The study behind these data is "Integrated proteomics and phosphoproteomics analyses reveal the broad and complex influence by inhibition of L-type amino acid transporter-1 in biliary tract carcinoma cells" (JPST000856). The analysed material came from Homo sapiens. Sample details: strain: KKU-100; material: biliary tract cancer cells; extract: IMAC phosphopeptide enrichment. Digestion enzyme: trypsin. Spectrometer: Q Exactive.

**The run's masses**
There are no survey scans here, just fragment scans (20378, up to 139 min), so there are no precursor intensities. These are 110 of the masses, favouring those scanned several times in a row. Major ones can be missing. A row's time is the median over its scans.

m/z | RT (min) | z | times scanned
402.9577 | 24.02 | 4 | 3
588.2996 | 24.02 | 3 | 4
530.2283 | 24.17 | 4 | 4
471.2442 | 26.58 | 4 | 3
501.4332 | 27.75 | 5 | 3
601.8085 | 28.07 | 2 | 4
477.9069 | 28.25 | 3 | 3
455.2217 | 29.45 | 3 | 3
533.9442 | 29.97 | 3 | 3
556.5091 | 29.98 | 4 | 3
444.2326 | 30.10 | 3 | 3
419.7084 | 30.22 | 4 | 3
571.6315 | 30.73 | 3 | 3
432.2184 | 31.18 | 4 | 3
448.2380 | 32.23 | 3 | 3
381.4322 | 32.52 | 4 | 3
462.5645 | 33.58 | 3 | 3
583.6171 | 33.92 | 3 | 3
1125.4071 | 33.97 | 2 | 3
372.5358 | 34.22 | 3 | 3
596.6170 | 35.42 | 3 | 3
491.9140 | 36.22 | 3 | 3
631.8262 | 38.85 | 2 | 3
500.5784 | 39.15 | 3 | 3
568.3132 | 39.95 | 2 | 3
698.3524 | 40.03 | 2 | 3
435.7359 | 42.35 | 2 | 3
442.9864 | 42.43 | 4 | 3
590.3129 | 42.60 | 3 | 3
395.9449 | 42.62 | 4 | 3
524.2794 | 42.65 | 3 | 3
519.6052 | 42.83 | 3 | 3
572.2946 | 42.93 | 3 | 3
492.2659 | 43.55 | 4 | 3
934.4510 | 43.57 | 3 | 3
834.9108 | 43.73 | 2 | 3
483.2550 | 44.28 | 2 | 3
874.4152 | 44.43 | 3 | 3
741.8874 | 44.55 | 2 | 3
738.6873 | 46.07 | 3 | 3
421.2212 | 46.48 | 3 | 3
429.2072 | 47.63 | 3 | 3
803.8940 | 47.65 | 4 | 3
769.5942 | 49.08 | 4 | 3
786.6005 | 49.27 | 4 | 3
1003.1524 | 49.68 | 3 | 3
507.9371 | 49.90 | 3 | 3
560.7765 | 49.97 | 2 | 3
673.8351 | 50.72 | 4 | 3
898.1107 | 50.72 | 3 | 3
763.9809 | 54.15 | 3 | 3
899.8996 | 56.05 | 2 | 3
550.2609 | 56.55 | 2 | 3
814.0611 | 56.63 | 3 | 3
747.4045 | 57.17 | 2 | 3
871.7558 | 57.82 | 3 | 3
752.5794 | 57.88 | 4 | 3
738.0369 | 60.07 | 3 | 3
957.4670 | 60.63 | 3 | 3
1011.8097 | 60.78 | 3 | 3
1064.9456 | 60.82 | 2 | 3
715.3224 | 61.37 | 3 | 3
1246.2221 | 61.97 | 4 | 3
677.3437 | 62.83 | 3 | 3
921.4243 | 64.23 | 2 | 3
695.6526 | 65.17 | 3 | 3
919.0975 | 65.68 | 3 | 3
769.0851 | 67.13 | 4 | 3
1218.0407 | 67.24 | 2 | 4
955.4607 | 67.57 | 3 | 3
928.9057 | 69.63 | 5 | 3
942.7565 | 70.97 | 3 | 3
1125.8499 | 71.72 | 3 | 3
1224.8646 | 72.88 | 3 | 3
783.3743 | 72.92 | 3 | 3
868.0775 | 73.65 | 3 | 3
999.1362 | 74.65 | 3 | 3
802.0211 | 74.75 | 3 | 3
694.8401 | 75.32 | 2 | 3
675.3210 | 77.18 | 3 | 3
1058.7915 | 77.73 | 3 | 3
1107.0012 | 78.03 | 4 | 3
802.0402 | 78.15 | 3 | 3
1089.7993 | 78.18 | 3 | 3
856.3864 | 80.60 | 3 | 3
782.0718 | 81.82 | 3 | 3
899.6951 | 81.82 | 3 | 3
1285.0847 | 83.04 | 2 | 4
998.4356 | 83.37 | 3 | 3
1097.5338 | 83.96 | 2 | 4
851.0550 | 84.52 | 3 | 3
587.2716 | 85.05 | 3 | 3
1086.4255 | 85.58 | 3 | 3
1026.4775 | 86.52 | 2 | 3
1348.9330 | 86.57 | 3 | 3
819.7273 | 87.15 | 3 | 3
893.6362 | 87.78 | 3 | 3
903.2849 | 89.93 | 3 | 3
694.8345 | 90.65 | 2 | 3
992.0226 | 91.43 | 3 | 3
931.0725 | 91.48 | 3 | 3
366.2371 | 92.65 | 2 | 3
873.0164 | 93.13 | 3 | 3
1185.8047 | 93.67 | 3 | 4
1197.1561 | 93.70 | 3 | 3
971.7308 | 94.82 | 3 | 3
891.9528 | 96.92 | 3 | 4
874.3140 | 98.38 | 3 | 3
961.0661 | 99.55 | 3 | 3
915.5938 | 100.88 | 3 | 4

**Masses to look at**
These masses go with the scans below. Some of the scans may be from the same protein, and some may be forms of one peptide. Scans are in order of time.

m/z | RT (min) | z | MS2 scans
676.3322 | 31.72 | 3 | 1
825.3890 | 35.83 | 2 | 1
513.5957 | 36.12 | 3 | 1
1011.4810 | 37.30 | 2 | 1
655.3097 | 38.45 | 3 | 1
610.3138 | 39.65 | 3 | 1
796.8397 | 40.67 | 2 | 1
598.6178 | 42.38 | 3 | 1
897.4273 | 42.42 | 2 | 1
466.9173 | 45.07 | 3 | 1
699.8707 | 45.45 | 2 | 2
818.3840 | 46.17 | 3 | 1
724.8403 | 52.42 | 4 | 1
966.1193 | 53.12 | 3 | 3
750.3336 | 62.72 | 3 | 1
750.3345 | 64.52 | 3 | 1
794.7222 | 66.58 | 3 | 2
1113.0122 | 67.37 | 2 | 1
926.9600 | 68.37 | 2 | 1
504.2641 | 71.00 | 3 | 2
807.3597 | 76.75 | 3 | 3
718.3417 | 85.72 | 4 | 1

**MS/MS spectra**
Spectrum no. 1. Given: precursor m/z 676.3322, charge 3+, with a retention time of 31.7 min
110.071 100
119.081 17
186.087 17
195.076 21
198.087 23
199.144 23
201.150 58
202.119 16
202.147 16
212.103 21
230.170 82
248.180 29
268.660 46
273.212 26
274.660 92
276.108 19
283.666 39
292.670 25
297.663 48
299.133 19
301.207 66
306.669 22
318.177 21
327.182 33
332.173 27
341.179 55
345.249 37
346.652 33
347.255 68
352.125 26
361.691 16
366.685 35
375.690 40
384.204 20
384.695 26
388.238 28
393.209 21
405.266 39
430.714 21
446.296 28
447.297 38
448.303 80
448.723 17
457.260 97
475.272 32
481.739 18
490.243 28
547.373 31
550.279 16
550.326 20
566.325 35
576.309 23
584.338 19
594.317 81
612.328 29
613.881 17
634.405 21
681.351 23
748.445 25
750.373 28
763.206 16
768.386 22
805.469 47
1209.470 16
Best hit: not identified

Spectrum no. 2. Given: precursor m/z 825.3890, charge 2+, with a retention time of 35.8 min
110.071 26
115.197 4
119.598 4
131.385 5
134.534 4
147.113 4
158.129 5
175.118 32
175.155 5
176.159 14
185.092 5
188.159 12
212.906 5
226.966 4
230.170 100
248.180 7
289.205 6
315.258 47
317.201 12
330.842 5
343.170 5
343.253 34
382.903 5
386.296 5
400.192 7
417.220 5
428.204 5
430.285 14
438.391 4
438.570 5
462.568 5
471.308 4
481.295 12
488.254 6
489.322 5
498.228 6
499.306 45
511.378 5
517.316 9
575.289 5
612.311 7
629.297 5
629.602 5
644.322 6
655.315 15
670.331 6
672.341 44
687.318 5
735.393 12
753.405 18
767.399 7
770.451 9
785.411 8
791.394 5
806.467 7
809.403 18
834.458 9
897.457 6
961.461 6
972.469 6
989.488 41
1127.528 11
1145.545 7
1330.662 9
Best hit: [TMT6plex]-ISS[Phospho]PM[Oxidation]HPSAGGQR
Conf.: 0.99
Matched peaks: 110.071 = immonium H; 175.118 = y1; 230.170 = intact tag; 315.258 = a1; 343.170 = y3-NH3; 343.253 = b1; 400.192 = y4-NH3; 417.220 = y4; 430.285 = b2; 488.254 = y5; 498.228 = int(PSAGGQ); 499.306 = b3-H3PO4; 575.289 = y6; 655.315 = y7-NH3; 672.341 = y7; 791.394 = y8-H2O; 809.403 = y8; 989.488 = y10-CH4SO

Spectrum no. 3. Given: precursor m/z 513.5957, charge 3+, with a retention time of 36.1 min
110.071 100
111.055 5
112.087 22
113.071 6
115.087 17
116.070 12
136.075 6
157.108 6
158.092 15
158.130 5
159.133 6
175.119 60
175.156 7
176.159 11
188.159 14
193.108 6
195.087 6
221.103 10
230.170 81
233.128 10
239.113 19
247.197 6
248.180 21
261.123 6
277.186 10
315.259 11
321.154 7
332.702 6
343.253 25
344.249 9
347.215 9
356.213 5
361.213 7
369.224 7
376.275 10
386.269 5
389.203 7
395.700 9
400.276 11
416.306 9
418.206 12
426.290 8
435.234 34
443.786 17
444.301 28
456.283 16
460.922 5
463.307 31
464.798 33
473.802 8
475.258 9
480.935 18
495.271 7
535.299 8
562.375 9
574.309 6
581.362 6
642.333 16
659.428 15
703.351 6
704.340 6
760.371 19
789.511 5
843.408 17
Best hit: [TMT6plex]-LTHT[Phospho]GERPYR
Conf.: 0.98
Matched peaks: 110.071 = immonium H; 112.087 = immonium R-NH3; 136.075 = immonium Y; 157.108 = y1-H2O; 158.092 = y1-NH3; 175.119 = y1; 221.103 = int(TH-H2O); 230.170 = intact tag; 233.128 = int(PY-CO); 239.113 = int(TH); 261.123 = int(PY); 315.259 = a1; 321.154 = y2-NH3; 332.702 = b4-H3PO4++; 343.253 = b1; 361.213 = b5-H3PO4++; 389.203 = y6++; 416.306 = a2; 418.206 = y3-NH3; 426.290 = b2-H2O; 435.234 = y3; 444.301 = b2; 480.935 = parent-H3PO4+++; 574.309 = y4-NH3; 581.362 = b3; 703.351 = y5-NH3; 760.371 = y6-NH3

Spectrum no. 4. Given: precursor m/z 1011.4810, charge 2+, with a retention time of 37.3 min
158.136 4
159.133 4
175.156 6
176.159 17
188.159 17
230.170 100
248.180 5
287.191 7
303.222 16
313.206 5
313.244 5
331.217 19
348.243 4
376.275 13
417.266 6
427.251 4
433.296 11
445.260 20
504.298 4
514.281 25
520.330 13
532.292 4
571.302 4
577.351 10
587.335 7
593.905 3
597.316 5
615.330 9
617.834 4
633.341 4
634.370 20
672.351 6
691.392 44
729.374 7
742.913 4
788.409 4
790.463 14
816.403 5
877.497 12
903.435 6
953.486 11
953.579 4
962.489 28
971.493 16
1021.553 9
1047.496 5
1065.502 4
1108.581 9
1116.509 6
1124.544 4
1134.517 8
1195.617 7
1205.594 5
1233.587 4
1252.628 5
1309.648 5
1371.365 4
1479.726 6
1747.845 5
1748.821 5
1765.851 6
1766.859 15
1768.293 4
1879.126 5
Best hit: [TMT6plex]-TNST[Phospho]GGSSGSSVGGGSGK[TMT6plex]
Conf.: 0.75
Close rivals: [TMT6plex]-TNS[Phospho]TGGSSGSSVGGGSGK[TMT6plex] (confidence 0.20)
Matched peaks, taking the likeliest candidate: 230.170 = intact tag; 303.222 = a1; 331.217 = b1; 376.275 = y1; 417.266 = a2; 427.251 = b2-H2O; 433.296 = y2; 445.260 = b2; 504.298 = a3; 514.281 = b3-H2O; 520.330 = y3; 532.292 = b3; 577.351 = y4; 615.330 = b4-H3PO4; 634.370 = y5; 672.351 = b5-H3PO4; 691.392 = y6; 729.374 = b6-H3PO4; 790.463 = y7; 816.403 = b7-H3PO4; 877.497 = y8; 903.435 = b8-H3PO4; 962.489 = parent-H3PO4++; 1021.553 = y10; 1047.496 = b10-H3PO4; 1108.581 = y11; 1134.517 = b11-H3PO4; 1195.617 = y12; 1233.587 = b12-H3PO4; 1252.628 = y13; 1309.648 = y14; 1479.726 = y16-H3PO4

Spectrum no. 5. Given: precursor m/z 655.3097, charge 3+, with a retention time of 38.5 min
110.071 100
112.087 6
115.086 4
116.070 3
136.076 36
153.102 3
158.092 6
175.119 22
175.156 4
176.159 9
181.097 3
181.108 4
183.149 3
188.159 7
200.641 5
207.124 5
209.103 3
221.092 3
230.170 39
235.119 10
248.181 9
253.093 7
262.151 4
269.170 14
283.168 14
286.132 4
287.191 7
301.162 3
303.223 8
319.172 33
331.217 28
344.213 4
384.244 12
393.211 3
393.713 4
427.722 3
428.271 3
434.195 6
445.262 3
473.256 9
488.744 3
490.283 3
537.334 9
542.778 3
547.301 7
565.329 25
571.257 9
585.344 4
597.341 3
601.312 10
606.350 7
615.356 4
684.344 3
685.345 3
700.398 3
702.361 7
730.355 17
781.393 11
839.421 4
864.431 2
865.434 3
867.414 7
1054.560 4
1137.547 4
Best hit: [TMT6plex]-TPHYGS[Phospho]QTPLHDGSR picked at isotope +2
Conf.: 0.65
Close rivals: [TMT6plex]-TPHYGSQT[Phospho]PLHDGSR picked at isotope +2 (confidence 0.30)
Matched peaks, taking the likeliest candidate: 110.071 = immonium H; 112.087 = immonium R-NH3; 136.076 = immonium Y; 158.092 = y1-NH3; 175.119 = y1; 207.124 = int(PH-CO); 221.092 = int(YG); 230.170 = intact tag; 235.119 = int(PH); 253.093 = int(HD); 262.151 = y2; 283.168 = b3++; 286.132 = y5++; 301.162 = y3-H2O; 303.223 = a1; 319.172 = y3; 331.217 = b1; 393.211 = b5++; 393.713 = b5++ isotope; 427.722 = b6-H3PO4++; 428.271 = b2; 434.195 = y4; 537.334 = a3; 565.329 = b3; 571.257 = y5; 684.344 = y6; 685.345 = y6 isotope; 781.393 = y7; 864.431 = y8-H2O; 865.434 = y8-H2O isotope

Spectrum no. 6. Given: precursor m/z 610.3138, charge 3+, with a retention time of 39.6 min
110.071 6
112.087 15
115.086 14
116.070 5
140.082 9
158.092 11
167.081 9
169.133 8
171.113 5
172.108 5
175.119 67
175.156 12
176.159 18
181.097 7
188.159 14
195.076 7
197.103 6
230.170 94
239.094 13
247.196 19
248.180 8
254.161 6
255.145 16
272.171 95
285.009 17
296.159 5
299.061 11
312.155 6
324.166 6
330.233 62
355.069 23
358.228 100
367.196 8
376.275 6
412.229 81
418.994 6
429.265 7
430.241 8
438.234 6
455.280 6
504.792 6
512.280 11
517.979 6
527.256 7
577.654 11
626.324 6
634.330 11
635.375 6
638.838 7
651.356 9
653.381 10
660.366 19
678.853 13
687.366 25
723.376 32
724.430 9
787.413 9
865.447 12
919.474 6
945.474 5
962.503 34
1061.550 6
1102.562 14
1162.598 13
Best hit: [TMT6plex]-QPPTAAGRPVDAS[Phospho]PR
Conf.: 0.99
Matched peaks: 112.087 = immonium R-NH3; 158.092 = y1-NH3; 175.119 = y1; 230.170 = intact tag; 254.161 = y2-H2O; 255.145 = y2-NH3; 272.171 = y2; 296.159 = int(PPT); 312.155 = int(PVD); 330.233 = a1; 358.228 = b1; 367.196 = int(PPTA); 412.229 = y4-H3PO4; 438.234 = int(PPTAA); 455.280 = b2; 504.792 = b8++; 527.256 = y5-H3PO4; 577.654 = parent-H3PO4+++; 626.324 = y6-H3PO4; 635.375 = b4-H2O; 638.838 = y13-H3PO4++; 651.356 = b11-H2O++; 653.381 = b4; 660.366 = b11++; 687.366 = b12-NH3++; 723.376 = y7-H3PO4

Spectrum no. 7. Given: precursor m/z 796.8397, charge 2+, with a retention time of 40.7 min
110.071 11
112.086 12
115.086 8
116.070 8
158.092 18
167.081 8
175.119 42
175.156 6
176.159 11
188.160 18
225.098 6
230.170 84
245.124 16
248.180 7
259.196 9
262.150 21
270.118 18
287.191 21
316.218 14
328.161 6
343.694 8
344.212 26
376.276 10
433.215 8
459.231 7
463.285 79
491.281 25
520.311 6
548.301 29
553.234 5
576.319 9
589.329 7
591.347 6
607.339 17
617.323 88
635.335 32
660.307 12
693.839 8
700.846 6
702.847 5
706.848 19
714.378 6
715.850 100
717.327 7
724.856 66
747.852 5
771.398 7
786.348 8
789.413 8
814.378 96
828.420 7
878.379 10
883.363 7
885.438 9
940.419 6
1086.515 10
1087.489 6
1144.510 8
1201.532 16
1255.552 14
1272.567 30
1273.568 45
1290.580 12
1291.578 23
Best hit: [TMT6plex]-GGFGS[Phospho]PGGGSGGM[Oxidation]SR
Conf.: 0.95
Matched peaks: 112.086 = immonium R-NH3; 158.092 = y1-NH3; 175.119 = y1; 230.170 = intact tag; 245.124 = y2-NH3; 259.196 = a1; 262.150 = y2; 287.191 = b1; 316.218 = a2; 344.212 = b2; 459.231 = y5-CH4SO; 463.285 = a3; 491.281 = b3; 548.301 = b4; 617.323 = b5-H3PO4; 660.307 = y8-CH4SO; 714.378 = b6-H3PO4; 717.327 = y9-CH4SO; 747.852 = parent-H3PO4++; 771.398 = b7-H3PO4; 814.378 = y10-CH4SO; 828.420 = b8-H3PO4; 878.379 = y10; 885.438 = b9-H3PO4; 1086.515 = b12-H3PO4

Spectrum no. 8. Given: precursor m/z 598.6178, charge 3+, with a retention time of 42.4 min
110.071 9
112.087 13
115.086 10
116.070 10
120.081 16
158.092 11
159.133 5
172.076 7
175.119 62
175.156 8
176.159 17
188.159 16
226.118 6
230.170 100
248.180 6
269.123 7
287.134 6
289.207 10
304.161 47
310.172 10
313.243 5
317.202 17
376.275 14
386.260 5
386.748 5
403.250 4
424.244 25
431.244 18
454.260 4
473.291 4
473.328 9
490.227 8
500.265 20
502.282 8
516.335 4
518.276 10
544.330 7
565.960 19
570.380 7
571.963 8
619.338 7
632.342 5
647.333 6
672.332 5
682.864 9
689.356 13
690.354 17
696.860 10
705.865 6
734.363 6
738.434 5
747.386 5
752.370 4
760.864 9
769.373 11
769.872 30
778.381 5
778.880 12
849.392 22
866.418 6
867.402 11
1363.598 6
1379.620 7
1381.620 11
Best hit: [TMT6plex]-SNSFS[Phospho]DK[TMT6plex]GEER
Conf.: 0.90
Close rivals: [TMT6plex]-SNS[Phospho]FSDK[TMT6plex]GEER (confidence 0.10)
Matched peaks, taking the likeliest candidate: 112.087 = immonium R-NH3; 120.081 = immonium F; 158.092 = y1-NH3; 175.119 = y1; 230.170 = intact tag; 287.134 = y2-NH3; 289.207 = a1; 304.161 = y2; 317.202 = b1; 403.250 = a2; 424.244 = y5++; 431.244 = b2; 473.291 = int(DK[TMT6plex]); 490.227 = y4; 500.265 = b3-H2O; 518.276 = b3; 544.330 = int(K[TMT6plex]GE); 565.960 = parent-H3PO4+++; 632.342 = b8-H3PO4++; 647.333 = b4-H2O; 696.860 = b9-H3PO4++; 734.363 = b5-H3PO4; 849.392 = b6-H3PO4; 1363.598 = y9

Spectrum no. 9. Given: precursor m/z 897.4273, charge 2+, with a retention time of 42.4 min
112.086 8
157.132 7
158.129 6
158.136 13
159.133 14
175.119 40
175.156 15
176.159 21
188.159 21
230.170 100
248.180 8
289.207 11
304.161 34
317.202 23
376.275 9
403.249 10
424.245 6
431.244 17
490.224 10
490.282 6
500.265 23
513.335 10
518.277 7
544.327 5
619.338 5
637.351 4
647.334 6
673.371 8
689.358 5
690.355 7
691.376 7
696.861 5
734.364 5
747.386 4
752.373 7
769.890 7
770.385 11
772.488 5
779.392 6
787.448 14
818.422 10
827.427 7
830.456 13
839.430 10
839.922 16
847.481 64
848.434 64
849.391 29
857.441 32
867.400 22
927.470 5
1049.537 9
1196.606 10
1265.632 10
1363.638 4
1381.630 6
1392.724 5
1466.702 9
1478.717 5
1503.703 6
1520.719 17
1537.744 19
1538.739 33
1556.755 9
Same neutral mass as scan 8, at another charge and at about the same time. A modification may sit on another residue here, which would move the fragments between the two sites. Shared peaks include scan 8's b1, b2, y1, y2, y4 and y5++.
Best hit: [TMT6plex]-SNS[Phospho]FSDK[TMT6plex]GEER
Conf.: 0.95
Close rivals: [TMT6plex]-SNSFS[Phospho]DK[TMT6plex]GEER (confidence 0.05)
Matched peaks, taking the likeliest candidate: 112.086 = immonium R-NH3; 175.119 = y1; 230.170 = intact tag; 289.207 = a1; 304.161 = y2; 317.202 = b1; 403.249 = a2; 424.245 = y5++; 431.244 = b2; 490.224 = y4; 500.265 = b3-H3PO4; 544.327 = int(K[TMT6plex]GE); 647.334 = b4-H3PO4; 673.371 = int(K[TMT6plex]GEE); 696.861 = b9-H3PO4++; 734.364 = b5-H3PO4; 830.456 = y5-NH3; 847.481 = y5; 848.434 = parent-H3PO4++; 849.391 = b6-H3PO4; 1049.537 = y7; 1196.606 = y8; 1265.632 = y9-H3PO4; 1392.724 = b9-H3PO4

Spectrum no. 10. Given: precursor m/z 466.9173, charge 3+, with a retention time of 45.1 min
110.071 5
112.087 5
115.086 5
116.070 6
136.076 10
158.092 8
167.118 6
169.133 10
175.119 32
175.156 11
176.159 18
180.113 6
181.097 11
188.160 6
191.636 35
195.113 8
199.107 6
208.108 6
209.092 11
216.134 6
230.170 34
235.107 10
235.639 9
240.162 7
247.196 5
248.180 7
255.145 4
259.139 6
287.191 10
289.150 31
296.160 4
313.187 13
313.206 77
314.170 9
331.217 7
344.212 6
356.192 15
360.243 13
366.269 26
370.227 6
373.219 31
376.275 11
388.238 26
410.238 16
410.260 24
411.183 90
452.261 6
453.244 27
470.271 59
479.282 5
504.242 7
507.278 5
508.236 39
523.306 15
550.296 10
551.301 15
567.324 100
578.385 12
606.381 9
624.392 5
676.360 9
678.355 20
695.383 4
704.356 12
Best hit: [TMT6plex]-T[Phospho]PPVQPPPTR
Conf.: 0.99
Matched peaks: 112.087 = immonium R-NH3; 158.092 = y1-NH3; 167.118 = int(PP-CO); 175.119 = y1; 181.097 = int(PT-H2O); 195.113 = int(PP); 199.107 = int(PT); 230.170 = intact tag; 235.639 = y4++; 259.139 = y2-NH3; 296.160 = int(PPT); 356.192 = y3-NH3; 373.219 = y3; 410.260 = b2-H3PO4; 411.183 = b1; 452.261 = y4-H2O; 453.244 = y4-NH3; 470.271 = y4; 508.236 = b2; 550.296 = y5-NH3; 567.324 = y5; 606.381 = b4-H3PO4; 676.360 = a4; 678.355 = y6-NH3; 695.383 = y6; 704.356 = b4

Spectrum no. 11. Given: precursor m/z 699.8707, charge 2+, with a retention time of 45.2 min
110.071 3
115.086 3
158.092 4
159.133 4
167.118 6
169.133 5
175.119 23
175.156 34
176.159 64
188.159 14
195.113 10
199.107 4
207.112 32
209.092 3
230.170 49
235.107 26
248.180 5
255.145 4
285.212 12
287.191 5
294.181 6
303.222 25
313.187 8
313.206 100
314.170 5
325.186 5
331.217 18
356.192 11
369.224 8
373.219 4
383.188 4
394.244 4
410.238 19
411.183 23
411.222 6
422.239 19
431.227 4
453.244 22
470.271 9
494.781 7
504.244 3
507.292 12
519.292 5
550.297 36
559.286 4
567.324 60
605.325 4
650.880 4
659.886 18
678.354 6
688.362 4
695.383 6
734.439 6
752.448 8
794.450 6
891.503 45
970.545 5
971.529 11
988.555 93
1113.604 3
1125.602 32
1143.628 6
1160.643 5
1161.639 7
The same neutral mass as scan 10, at another charge and at about the same time. Recurring here: that scan's b1, y1, y3, y4, y5 and y6.
Best hit: [TMT6plex]-T[Phospho]PPVQPPPTR
Conf.: 0.99
Matched peaks: 158.092 = y1-NH3; 175.119 = y1; 230.170 = intact tag; 294.181 = int(PPV); 325.186 = int(PVQ); 356.192 = y3-NH3; 373.219 = y3; 383.188 = a1; 411.183 = b1; 422.239 = int(PPVQ); 453.244 = y4-NH3; 470.271 = y4; 494.781 = y9++; 519.292 = int(PPVQP); 550.297 = y5-NH3; 567.324 = y5; 650.880 = parent-H3PO4++; 678.354 = y6-NH3; 695.383 = y6; 734.439 = b5-H3PO4; 794.450 = y7; 891.503 = y8; 970.545 = y9-H2O; 971.529 = y9-NH3; 988.555 = y9

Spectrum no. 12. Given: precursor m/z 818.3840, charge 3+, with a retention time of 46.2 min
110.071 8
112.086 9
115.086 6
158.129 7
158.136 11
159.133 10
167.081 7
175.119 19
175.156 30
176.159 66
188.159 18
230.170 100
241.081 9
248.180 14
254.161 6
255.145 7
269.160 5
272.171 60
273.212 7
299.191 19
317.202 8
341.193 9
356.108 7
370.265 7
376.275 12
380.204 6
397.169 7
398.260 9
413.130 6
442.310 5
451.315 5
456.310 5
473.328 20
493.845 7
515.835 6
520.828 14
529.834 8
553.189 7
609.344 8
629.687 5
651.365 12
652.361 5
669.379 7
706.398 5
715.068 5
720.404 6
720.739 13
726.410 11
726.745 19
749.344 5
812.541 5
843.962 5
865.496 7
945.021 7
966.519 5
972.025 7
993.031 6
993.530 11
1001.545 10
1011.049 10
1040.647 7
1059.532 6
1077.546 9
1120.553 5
Best hit: [TMT6plex]-S[Phospho]VGK[TMT6plex]VEPSSQS[Phospho]PGRS[Phospho]PR
Conf.: 0.60
Close rivals: [TMT6plex]-S[Phospho]VGK[TMT6plex]VEPS[Phospho]SQSPGRS[Phospho]PR (confidence 0.10); [TMT6plex]-S[Phospho]VGK[TMT6plex]VEPSS[Phospho]QSPGRS[Phospho]PR (confidence 0.10)
Matched peaks, taking the likeliest candidate: 112.086 = immonium R-NH3; 175.119 = y1; 230.170 = intact tag; 254.161 = y2-H2O; 255.145 = y2-NH3; 272.171 = y2; 341.193 = y3-H3PO4; 397.169 = b1; 398.260 = b2-H3PO4; 456.310 = b5-H3PO4++; 520.828 = b6-H3PO4++; 609.344 = b7-H2O++; 651.365 = y6-H3PO4; 720.404 = b10-H3PO4++; 749.344 = y6; 812.541 = b4-H3PO4; 1040.647 = b6-H3PO4

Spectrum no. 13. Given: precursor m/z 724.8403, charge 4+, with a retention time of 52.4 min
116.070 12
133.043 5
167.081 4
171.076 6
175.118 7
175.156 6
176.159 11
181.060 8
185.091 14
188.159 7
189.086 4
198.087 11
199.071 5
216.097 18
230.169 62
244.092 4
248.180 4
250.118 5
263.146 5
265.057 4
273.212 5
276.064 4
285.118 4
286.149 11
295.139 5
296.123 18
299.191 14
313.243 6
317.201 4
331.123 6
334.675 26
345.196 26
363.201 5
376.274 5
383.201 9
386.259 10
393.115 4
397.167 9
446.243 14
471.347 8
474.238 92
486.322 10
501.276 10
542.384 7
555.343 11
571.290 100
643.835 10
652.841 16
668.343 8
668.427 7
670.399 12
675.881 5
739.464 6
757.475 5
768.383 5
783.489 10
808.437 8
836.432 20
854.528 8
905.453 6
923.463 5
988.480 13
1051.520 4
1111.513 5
Best hit: [TMT6plex]-DEPPPASQSTSQDC[Carbamidomethyl]SQALK[TMT6plex]QS[Phospho]P
Conf.: 0.99
Matched peaks: 116.070 = y1; 133.043 = immonium C(cam); 171.076 = int(ST-H2O); 185.091 = y2-H3PO4; 189.086 = int(ST); 198.087 = int(SQ-H2O); 216.097 = int(SQ); 230.169 = intact tag; 244.092 = int(QD); 265.057 = y2-H2O; 276.064 = int(DC[Carbamidomethyl]); 317.201 = a1; 331.123 = int(SQD); 345.196 = b1; 363.201 = int(PPPA); 393.115 = y3-H2O; 446.243 = a2; 471.347 = int(LK[TMT6plex]); 474.238 = b2; 486.322 = int(K[TMT6plex]Q); 542.384 = int(ALK[TMT6plex]); 571.290 = b3; 668.343 = b4; 768.383 = y4; 783.489 = y5-H3PO4; 808.437 = a6; 836.432 = b6; 854.528 = y6-H3PO4; 905.453 = b7-H2O; 923.463 = b7; 1051.520 = b8

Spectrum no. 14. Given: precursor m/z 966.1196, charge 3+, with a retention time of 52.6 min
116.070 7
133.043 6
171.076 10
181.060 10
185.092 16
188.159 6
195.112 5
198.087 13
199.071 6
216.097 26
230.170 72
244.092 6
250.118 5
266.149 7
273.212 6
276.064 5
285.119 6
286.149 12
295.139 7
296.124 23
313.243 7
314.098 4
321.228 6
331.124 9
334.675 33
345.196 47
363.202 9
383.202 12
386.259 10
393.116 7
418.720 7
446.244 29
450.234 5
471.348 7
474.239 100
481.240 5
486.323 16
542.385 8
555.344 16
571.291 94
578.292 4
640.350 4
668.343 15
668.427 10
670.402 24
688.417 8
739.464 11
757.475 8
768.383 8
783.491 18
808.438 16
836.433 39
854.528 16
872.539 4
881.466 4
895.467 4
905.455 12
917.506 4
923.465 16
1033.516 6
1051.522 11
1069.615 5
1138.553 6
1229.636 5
The same neutral mass as scan 13, at another charge and at about the same time. Shared peaks include scan 13's b2, b3, b4, b6, b7, b8, y1 and y4.
Best hit: [TMT6plex]-DEPPPASQSTSQDC[Carbamidomethyl]SQALK[TMT6plex]QS[Phospho]P
Conf.: 0.99
Matched peaks: 116.070 = y1; 133.043 = immonium C(cam); 185.092 = y2-H3PO4; 195.112 = int(PP); 198.087 = int(SQ-H2O); 216.097 = int(SQ); 230.170 = intact tag; 244.092 = int(QD); 266.149 = int(PPA); 276.064 = int(DC[Carbamidomethyl]); 331.124 = int(SQD); 345.196 = b1; 363.202 = int(PPPA); 393.116 = y3-H2O; 446.244 = a2; 450.234 = int(PPPAS); 471.348 = int(LK[TMT6plex]); 474.239 = b2; 481.240 = int(PPASQ); 486.323 = int(K[TMT6plex]Q); 542.385 = int(ALK[TMT6plex]); 571.291 = b3; 578.292 = int(PPPASQ); 640.350 = a4; 668.343 = b4; 670.402 = y4-H3PO4; 768.383 = y4; 783.491 = y5-H3PO4; 808.438 = a6; 836.433 = b6; 854.528 = y6-H3PO4; 881.466 = y5; 895.467 = a7; 905.455 = b7-H2O; 923.465 = b7; 1033.516 = b8-H2O; 1051.522 = b8; 1069.615 = y8-H3PO4; 1138.553 = b9

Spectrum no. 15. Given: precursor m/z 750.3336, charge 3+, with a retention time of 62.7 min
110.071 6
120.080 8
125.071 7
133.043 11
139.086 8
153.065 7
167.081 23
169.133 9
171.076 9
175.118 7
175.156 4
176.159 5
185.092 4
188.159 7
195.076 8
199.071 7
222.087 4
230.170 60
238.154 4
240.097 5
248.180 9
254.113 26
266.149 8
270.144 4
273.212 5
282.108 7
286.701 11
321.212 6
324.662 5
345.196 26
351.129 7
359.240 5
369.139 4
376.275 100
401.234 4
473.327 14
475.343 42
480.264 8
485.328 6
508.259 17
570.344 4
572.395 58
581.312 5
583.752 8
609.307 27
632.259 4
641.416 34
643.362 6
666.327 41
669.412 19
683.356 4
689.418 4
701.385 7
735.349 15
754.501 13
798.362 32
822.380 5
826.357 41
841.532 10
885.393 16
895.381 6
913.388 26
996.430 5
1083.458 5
Best hit: [TMT6plex]-DYTGC[Carbamidomethyl]STS[Phospho]ESLS[Phospho]PVK[TMT6plex]
Conf.: 0.65
Close rivals: [TMT6plex]-DYTGC[Carbamidomethyl]ST[Phospho]SESLS[Phospho]PVK[TMT6plex] (confidence 0.30)
Matched peaks, taking the likeliest candidate: 133.043 = immonium C(cam); 230.170 = intact tag; 286.701 = y3++; 321.212 = y4-H3PO4++; 345.196 = b1; 376.275 = y1; 475.343 = y2; 480.264 = a2; 508.259 = b2; 572.395 = y3; 581.312 = a3; 609.307 = b3; 641.416 = y4-H3PO4; 666.327 = b4; 754.501 = y5-H3PO4; 798.362 = a5; 822.380 = y13-H3PO4++; 826.357 = b5; 841.532 = y6-H3PO4; 885.393 = a6; 895.381 = b6-H2O; 913.388 = b6; 996.430 = b7-H2O; 1083.458 = b8-H3PO4

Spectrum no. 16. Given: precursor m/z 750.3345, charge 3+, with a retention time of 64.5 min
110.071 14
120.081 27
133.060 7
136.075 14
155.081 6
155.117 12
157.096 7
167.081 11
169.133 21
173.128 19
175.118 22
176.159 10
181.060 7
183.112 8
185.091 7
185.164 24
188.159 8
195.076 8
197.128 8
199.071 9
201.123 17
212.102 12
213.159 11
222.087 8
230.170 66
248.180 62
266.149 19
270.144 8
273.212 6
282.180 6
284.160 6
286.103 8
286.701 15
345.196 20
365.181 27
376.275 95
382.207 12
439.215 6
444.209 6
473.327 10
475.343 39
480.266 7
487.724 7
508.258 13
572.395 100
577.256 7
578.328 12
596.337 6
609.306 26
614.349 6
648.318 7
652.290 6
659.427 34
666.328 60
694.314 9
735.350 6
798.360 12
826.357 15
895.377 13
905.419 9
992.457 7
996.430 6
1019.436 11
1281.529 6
Best hit: [TMT6plex]-DYTGC[Carbamidomethyl]S[Phospho]TSES[Phospho]LSPVK[TMT6plex]
Conf.: 0.30
Close rivals: [TMT6plex]-DYTGC[Carbamidomethyl]S[Phospho]TS[Phospho]ESLSPVK[TMT6plex] (confidence 0.25); [TMT6plex]-DYTGC[Carbamidomethyl]STS[Phospho]ES[Phospho]LSPVK[TMT6plex] (confidence 0.20); [TMT6plex]-DYTGC[Carbamidomethyl]ST[Phospho]SES[Phospho]LSPVK[TMT6plex] (confidence 0.10)
Matched peaks, taking the likeliest candidate: 136.075 = immonium Y; 157.096 = int(SP-CO); 167.081 = int(SP-H2O); 169.133 = int(PV-CO); 173.128 = int(LS-CO); 183.112 = int(LS-H2O); 185.091 = int(SP); 197.128 = int(PV); 201.123 = int(LS); 230.170 = intact tag; 266.149 = int(SPV-H2O); 284.160 = int(SPV); 286.701 = y3++; 345.196 = b1; 376.275 = y1; 475.343 = y2; 480.266 = a2; 508.258 = b2; 572.395 = y3; 609.306 = b3; 648.318 = b4-H2O; 659.427 = y4; 666.328 = b4; 798.360 = a5; 826.357 = b5; 895.377 = b6-H3PO4; 996.430 = b7-H3PO4

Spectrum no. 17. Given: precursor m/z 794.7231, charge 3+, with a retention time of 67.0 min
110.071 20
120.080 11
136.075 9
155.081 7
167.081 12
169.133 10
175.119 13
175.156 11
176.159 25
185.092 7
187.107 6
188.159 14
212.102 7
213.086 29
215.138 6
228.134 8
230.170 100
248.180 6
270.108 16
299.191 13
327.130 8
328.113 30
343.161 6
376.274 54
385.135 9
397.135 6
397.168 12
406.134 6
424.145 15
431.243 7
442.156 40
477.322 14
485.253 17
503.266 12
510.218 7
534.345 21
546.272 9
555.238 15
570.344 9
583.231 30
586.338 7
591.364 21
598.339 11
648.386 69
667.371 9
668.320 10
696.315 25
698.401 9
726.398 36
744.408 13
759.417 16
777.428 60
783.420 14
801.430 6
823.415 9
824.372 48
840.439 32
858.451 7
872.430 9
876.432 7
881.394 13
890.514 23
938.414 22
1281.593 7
Best hit: [TMT6plex]-S[Phospho]GELQGGPDDNLIEGGGTK[TMT6plex]
Conf.: 0.99
Matched peaks: 155.081 = int(GP); 185.092 = int(PD-CO); 212.102 = int(GGP); 213.086 = int(PD); 228.134 = int(NL); 230.170 = intact tag; 270.108 = int(GPD); 327.130 = int(GGPD); 328.113 = int(PDD); 343.161 = int(DNL); 376.274 = y1; 385.135 = int(GPDD); 397.168 = b1; 442.156 = int(PDDN); 477.322 = y2; 485.253 = b3-H3PO4; 534.345 = y3; 555.238 = a3; 583.231 = b3; 591.364 = y4; 598.339 = b4-H3PO4; 648.386 = y5; 668.320 = a4; 696.315 = b4; 726.398 = b5-H3PO4; 759.417 = y6-H2O; 777.428 = y6; 783.420 = b6-H3PO4; 824.372 = b5; 840.439 = b7-H3PO4; 881.394 = b6; 890.514 = y7; 938.414 = b7; 1281.593 = b11-H3PO4

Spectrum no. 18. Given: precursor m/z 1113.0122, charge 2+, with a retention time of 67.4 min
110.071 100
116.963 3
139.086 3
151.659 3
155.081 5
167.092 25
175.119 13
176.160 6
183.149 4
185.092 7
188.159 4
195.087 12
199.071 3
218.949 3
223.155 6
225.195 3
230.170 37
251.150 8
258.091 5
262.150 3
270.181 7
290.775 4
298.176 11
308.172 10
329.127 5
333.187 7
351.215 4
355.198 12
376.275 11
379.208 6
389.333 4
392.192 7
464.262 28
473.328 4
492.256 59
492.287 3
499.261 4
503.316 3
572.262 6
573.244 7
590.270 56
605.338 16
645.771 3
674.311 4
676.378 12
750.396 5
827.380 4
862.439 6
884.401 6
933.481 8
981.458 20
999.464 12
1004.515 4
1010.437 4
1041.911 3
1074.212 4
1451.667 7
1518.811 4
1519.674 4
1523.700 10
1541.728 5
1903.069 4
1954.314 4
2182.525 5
Best hit: [Acetyl]-AALGHLAGEAAAAPGPGT[Phospho]PC[Carbamidomethyl]ASR
Conf.: 0.99
Matched peaks: 110.071 = immonium H; 155.081 = int(PG); 167.092 = int(GH-CO); 175.119 = y1; 185.092 = b2; 195.087 = int(GH); 223.155 = int(HL-CO); 251.150 = int(HL); 258.091 = int(PC[Carbamidomethyl]); 262.150 = y2; 270.181 = a3; 298.176 = b3; 308.172 = int(LGH); 329.127 = int(PC[Carbamidomethyl]A); 333.187 = y3; 355.198 = b4; 379.208 = int(ALGH); 464.262 = a5; 492.256 = b5; 572.262 = y5-H2O; 573.244 = y5-NH3; 590.270 = y5; 605.338 = b6; 676.378 = b7; 827.380 = y8-H3PO4; 862.439 = b9; 884.401 = y9-H3PO4; 933.481 = b10; 981.458 = y10-H3PO4; 1004.515 = b11; 1451.667 = y16-H3PO4

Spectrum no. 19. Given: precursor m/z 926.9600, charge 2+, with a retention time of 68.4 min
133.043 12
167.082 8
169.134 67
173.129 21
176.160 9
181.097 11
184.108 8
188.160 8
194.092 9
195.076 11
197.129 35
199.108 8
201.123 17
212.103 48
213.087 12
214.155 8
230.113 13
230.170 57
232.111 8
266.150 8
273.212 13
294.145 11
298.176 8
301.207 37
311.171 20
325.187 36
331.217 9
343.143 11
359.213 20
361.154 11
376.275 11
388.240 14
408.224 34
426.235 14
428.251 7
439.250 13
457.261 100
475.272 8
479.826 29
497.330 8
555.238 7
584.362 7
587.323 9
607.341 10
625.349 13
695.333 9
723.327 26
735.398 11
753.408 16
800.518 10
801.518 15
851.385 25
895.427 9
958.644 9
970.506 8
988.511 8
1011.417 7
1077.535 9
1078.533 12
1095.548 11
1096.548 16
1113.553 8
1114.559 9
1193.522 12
Best hit: [TMT6plex]-ASS[Phospho]PAQC[Carbamidomethyl]VTPVQTVV
Conf.: 0.99
Matched peaks: 133.043 = immonium C(cam); 230.170 = intact tag; 273.212 = a1; 298.176 = int(VTP); 301.207 = b1; 325.187 = int(PVQ); 343.143 = int(C[Carbamidomethyl]VT-H2O); 361.154 = int(C[Carbamidomethyl]VT); 388.240 = b2; 426.235 = int(TPVQ); 428.251 = y4-H2O; 457.261 = b3-H3PO4; 555.238 = b3; 625.349 = b5-H3PO4; 695.333 = a5; 723.327 = b5; 753.408 = b6-H3PO4; 851.385 = b6; 1011.417 = b7; 1113.553 = b9-H3PO4; 1114.559 = b9-H3PO4 isotope; 1193.522 = b9-H2O

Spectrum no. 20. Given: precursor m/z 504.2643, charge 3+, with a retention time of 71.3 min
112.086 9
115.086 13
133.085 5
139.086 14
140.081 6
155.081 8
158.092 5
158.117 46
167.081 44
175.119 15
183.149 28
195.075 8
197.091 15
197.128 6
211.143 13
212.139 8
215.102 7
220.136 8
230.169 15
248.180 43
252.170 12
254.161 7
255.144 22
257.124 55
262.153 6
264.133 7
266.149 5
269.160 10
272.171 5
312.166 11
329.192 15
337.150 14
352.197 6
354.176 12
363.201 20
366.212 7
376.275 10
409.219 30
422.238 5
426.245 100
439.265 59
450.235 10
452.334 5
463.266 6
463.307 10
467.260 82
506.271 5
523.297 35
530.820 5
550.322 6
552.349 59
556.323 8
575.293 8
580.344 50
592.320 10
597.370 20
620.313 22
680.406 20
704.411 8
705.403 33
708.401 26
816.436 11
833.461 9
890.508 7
Best hit: [TMT6plex]-MRMERQSTSR
Conf.: 0.75
Matched peaks: 158.092 = y1-NH3; 175.119 = y1; 262.153 = y2; 363.201 = y3; 450.235 = y4; 467.260 = b5++

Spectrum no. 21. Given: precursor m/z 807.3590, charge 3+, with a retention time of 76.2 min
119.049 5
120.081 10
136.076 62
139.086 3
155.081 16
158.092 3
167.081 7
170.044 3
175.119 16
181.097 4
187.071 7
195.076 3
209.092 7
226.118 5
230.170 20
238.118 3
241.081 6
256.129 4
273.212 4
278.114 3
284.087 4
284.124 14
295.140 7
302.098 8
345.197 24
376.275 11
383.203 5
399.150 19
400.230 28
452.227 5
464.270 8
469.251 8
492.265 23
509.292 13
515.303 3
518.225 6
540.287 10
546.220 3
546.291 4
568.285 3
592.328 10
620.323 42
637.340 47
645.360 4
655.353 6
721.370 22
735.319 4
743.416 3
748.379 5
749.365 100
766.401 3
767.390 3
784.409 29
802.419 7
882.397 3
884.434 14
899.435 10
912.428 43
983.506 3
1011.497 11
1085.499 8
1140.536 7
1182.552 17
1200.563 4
Best hit: [TMT6plex]-DFQEYVEPGEDFPAS[Phospho]PQR
Conf.: 0.99
Matched peaks: 120.081 = immonium F; 136.076 = immonium Y; 155.081 = int(PG); 158.092 = y1-NH3; 175.119 = y1; 187.071 = int(GE); 226.118 = int(PQ); 230.170 = intact tag; 284.087 = int(GED-H2O); 284.124 = int(EPG); 302.098 = int(GED); 345.197 = b1; 383.203 = y3-NH3; 399.150 = int(PGED); 400.230 = y3; 464.270 = a2; 469.251 = y4-H3PO4; 492.265 = b2; 540.287 = y5-H3PO4; 546.220 = int(PGEDF); 592.328 = a3; 620.323 = b3; 637.340 = y6-H3PO4; 721.370 = a4; 735.319 = y6; 749.365 = b4; 784.409 = y7-H3PO4; 884.434 = a5; 899.435 = y8-H3PO4; 912.428 = b5; 983.506 = a6; 1011.497 = b6; 1085.499 = y10-H3PO4; 1140.536 = b7; 1182.552 = y11-H3PO4

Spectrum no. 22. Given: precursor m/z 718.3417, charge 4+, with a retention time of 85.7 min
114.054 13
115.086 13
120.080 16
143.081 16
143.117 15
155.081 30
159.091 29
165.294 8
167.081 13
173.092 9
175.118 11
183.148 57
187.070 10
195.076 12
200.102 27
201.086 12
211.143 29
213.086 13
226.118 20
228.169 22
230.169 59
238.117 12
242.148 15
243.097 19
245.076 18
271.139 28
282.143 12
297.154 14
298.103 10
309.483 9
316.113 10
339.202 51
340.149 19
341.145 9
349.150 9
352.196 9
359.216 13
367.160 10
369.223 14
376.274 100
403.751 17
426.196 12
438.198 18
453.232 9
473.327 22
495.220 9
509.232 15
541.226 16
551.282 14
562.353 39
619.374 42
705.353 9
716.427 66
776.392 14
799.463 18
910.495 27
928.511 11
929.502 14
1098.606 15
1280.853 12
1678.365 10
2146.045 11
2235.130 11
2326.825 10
Best hit: [Acetyl]-AEPLQPDPGAAEDAAAQAVET[Phospho]PGWK[TMT6plex]
Conf.: 0.90
Matched peaks: 114.054 = b1; 159.091 = immonium W; 200.102 = int(GAA); 226.118 = int(PGA); 230.169 = intact tag; 243.097 = b2; 271.139 = int(AAQ); 297.154 = int(PGAA); 298.103 = int(AED-H2O); 316.113 = int(AED); 339.202 = int(PLQ); 340.149 = b3; 341.145 = int(QPD); 367.160 = int(PDPG); 376.274 = y1; 426.196 = int(PGAAE); 438.198 = int(QPDP); 453.232 = b4; 509.232 = int(PDPGAA); 541.226 = int(PGAAED); 551.282 = int(PLQPD); 562.353 = y2; 619.374 = y3; 716.427 = y4; 799.463 = y5-H3PO4; 928.511 = y6-H3PO4; 1098.606 = y8-H3PO4

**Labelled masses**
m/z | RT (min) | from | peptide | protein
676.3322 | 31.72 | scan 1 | no label | -
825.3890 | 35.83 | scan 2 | [TMT6plex]-ISS[Phospho]PM[Oxidation]HPSAGGQR | SUPT5H
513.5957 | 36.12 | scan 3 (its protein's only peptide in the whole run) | [TMT6plex]-LTHT[Phospho]GERPYR | ZNF574 (rests on one peptide)
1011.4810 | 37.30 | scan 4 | [TMT6plex]-TNST[Phospho]GGSSGSSVGGGSGK[TMT6plex] (site uncertain) | ERC1
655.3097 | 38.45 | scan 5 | [TMT6plex]-TPHYGS[Phospho]QTPLHDGSR picked at isotope +2 (site uncertain) | SUPT5H
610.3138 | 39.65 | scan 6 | [TMT6plex]-QPPTAAGRPVDAS[Phospho]PR | DYNC1LI1
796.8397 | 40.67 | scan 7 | [TMT6plex]-GGFGS[Phospho]PGGGSGGM[Oxidation]SR | SUPT5H
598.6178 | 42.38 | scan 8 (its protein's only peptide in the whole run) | [TMT6plex]-SNSFS[Phospho]DK[TMT6plex]GEER (site uncertain) | DYNC2I1 (rests on one peptide)
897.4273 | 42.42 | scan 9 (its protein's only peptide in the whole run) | [TMT6plex]-SNS[Phospho]FSDK[TMT6plex]GEER (site uncertain) | DYNC2I1 (rests on one peptide)
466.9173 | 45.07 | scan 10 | [TMT6plex]-T[Phospho]PPVQPPPTR | CCDC61
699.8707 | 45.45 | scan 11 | [TMT6plex]-T[Phospho]PPVQPPPTR | CCDC61
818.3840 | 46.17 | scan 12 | [TMT6plex]-S[Phospho]VGK[TMT6plex]VEPSSQS[Phospho]PGRS[Phospho]PR (uncertain) | ERC1, if the peptide is right
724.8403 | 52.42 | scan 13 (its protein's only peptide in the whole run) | [TMT6plex]-DEPPPASQSTSQDC[Carbamidomethyl]SQALK[TMT6plex]QS[Phospho]P | MIA3 (rests on one peptide)
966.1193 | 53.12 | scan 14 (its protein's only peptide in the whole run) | [TMT6plex]-DEPPPASQSTSQDC[Carbamidomethyl]SQALK[TMT6plex]QS[Phospho]P | MIA3 (rests on one peptide)
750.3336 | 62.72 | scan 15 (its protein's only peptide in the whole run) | [TMT6plex]-DYTGC[Carbamidomethyl]STS[Phospho]ESLS[Phospho]PVK[TMT6plex] (site uncertain) | MPZL1 (rests on one peptide)
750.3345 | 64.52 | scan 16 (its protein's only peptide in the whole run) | [TMT6plex]-DYTGC[Carbamidomethyl]S[Phospho]TSES[Phospho]LSPVK[TMT6plex] (site uncertain) | MPZL1 (rests on one peptide)
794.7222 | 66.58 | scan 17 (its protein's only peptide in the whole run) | [TMT6plex]-S[Phospho]GELQGGPDDNLIEGGGTK[TMT6plex] | EXOC4 (rests on one peptide)
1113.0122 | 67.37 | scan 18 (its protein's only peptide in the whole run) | [Acetyl]-AALGHLAGEAAAAPGPGT[Phospho]PC[Carbamidomethyl]ASR | C8orf33 (rests on one peptide)
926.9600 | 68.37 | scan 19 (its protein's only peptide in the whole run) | [TMT6plex]-ASS[Phospho]PAQC[Carbamidomethyl]VTPVQTVV | MTMR2 (rests on one peptide)
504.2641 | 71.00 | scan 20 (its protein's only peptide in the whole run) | [TMT6plex]-MRMERQSTSR (uncertain) | OPRK1, if the peptide is right (rests on one peptide)
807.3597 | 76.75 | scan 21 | [TMT6plex]-DFQEYVEPGEDFPAS[Phospho]PQR | DYNC1LI1
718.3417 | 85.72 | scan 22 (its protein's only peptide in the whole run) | [Acetyl]-AEPLQPDPGAAEDAAAQAVET[Phospho]PGWK[TMT6plex] | HEBP2 (rests on one peptide)

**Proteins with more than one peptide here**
- Scans 2, 5 and 7: 3 peptides of Transcription elongation factor SPT5 (SUPT5H, O00267). These scans cover residues 669-696 and 799-813 of its 1087 residues.
- Scans 6 and 21: 2 peptides of Cytoplasmic dynein 1 light intermediate chain 1 (DYNC1LI1, Q9Y6G9). These scans cover residues 193-210 and 386-400 of its 523 residues.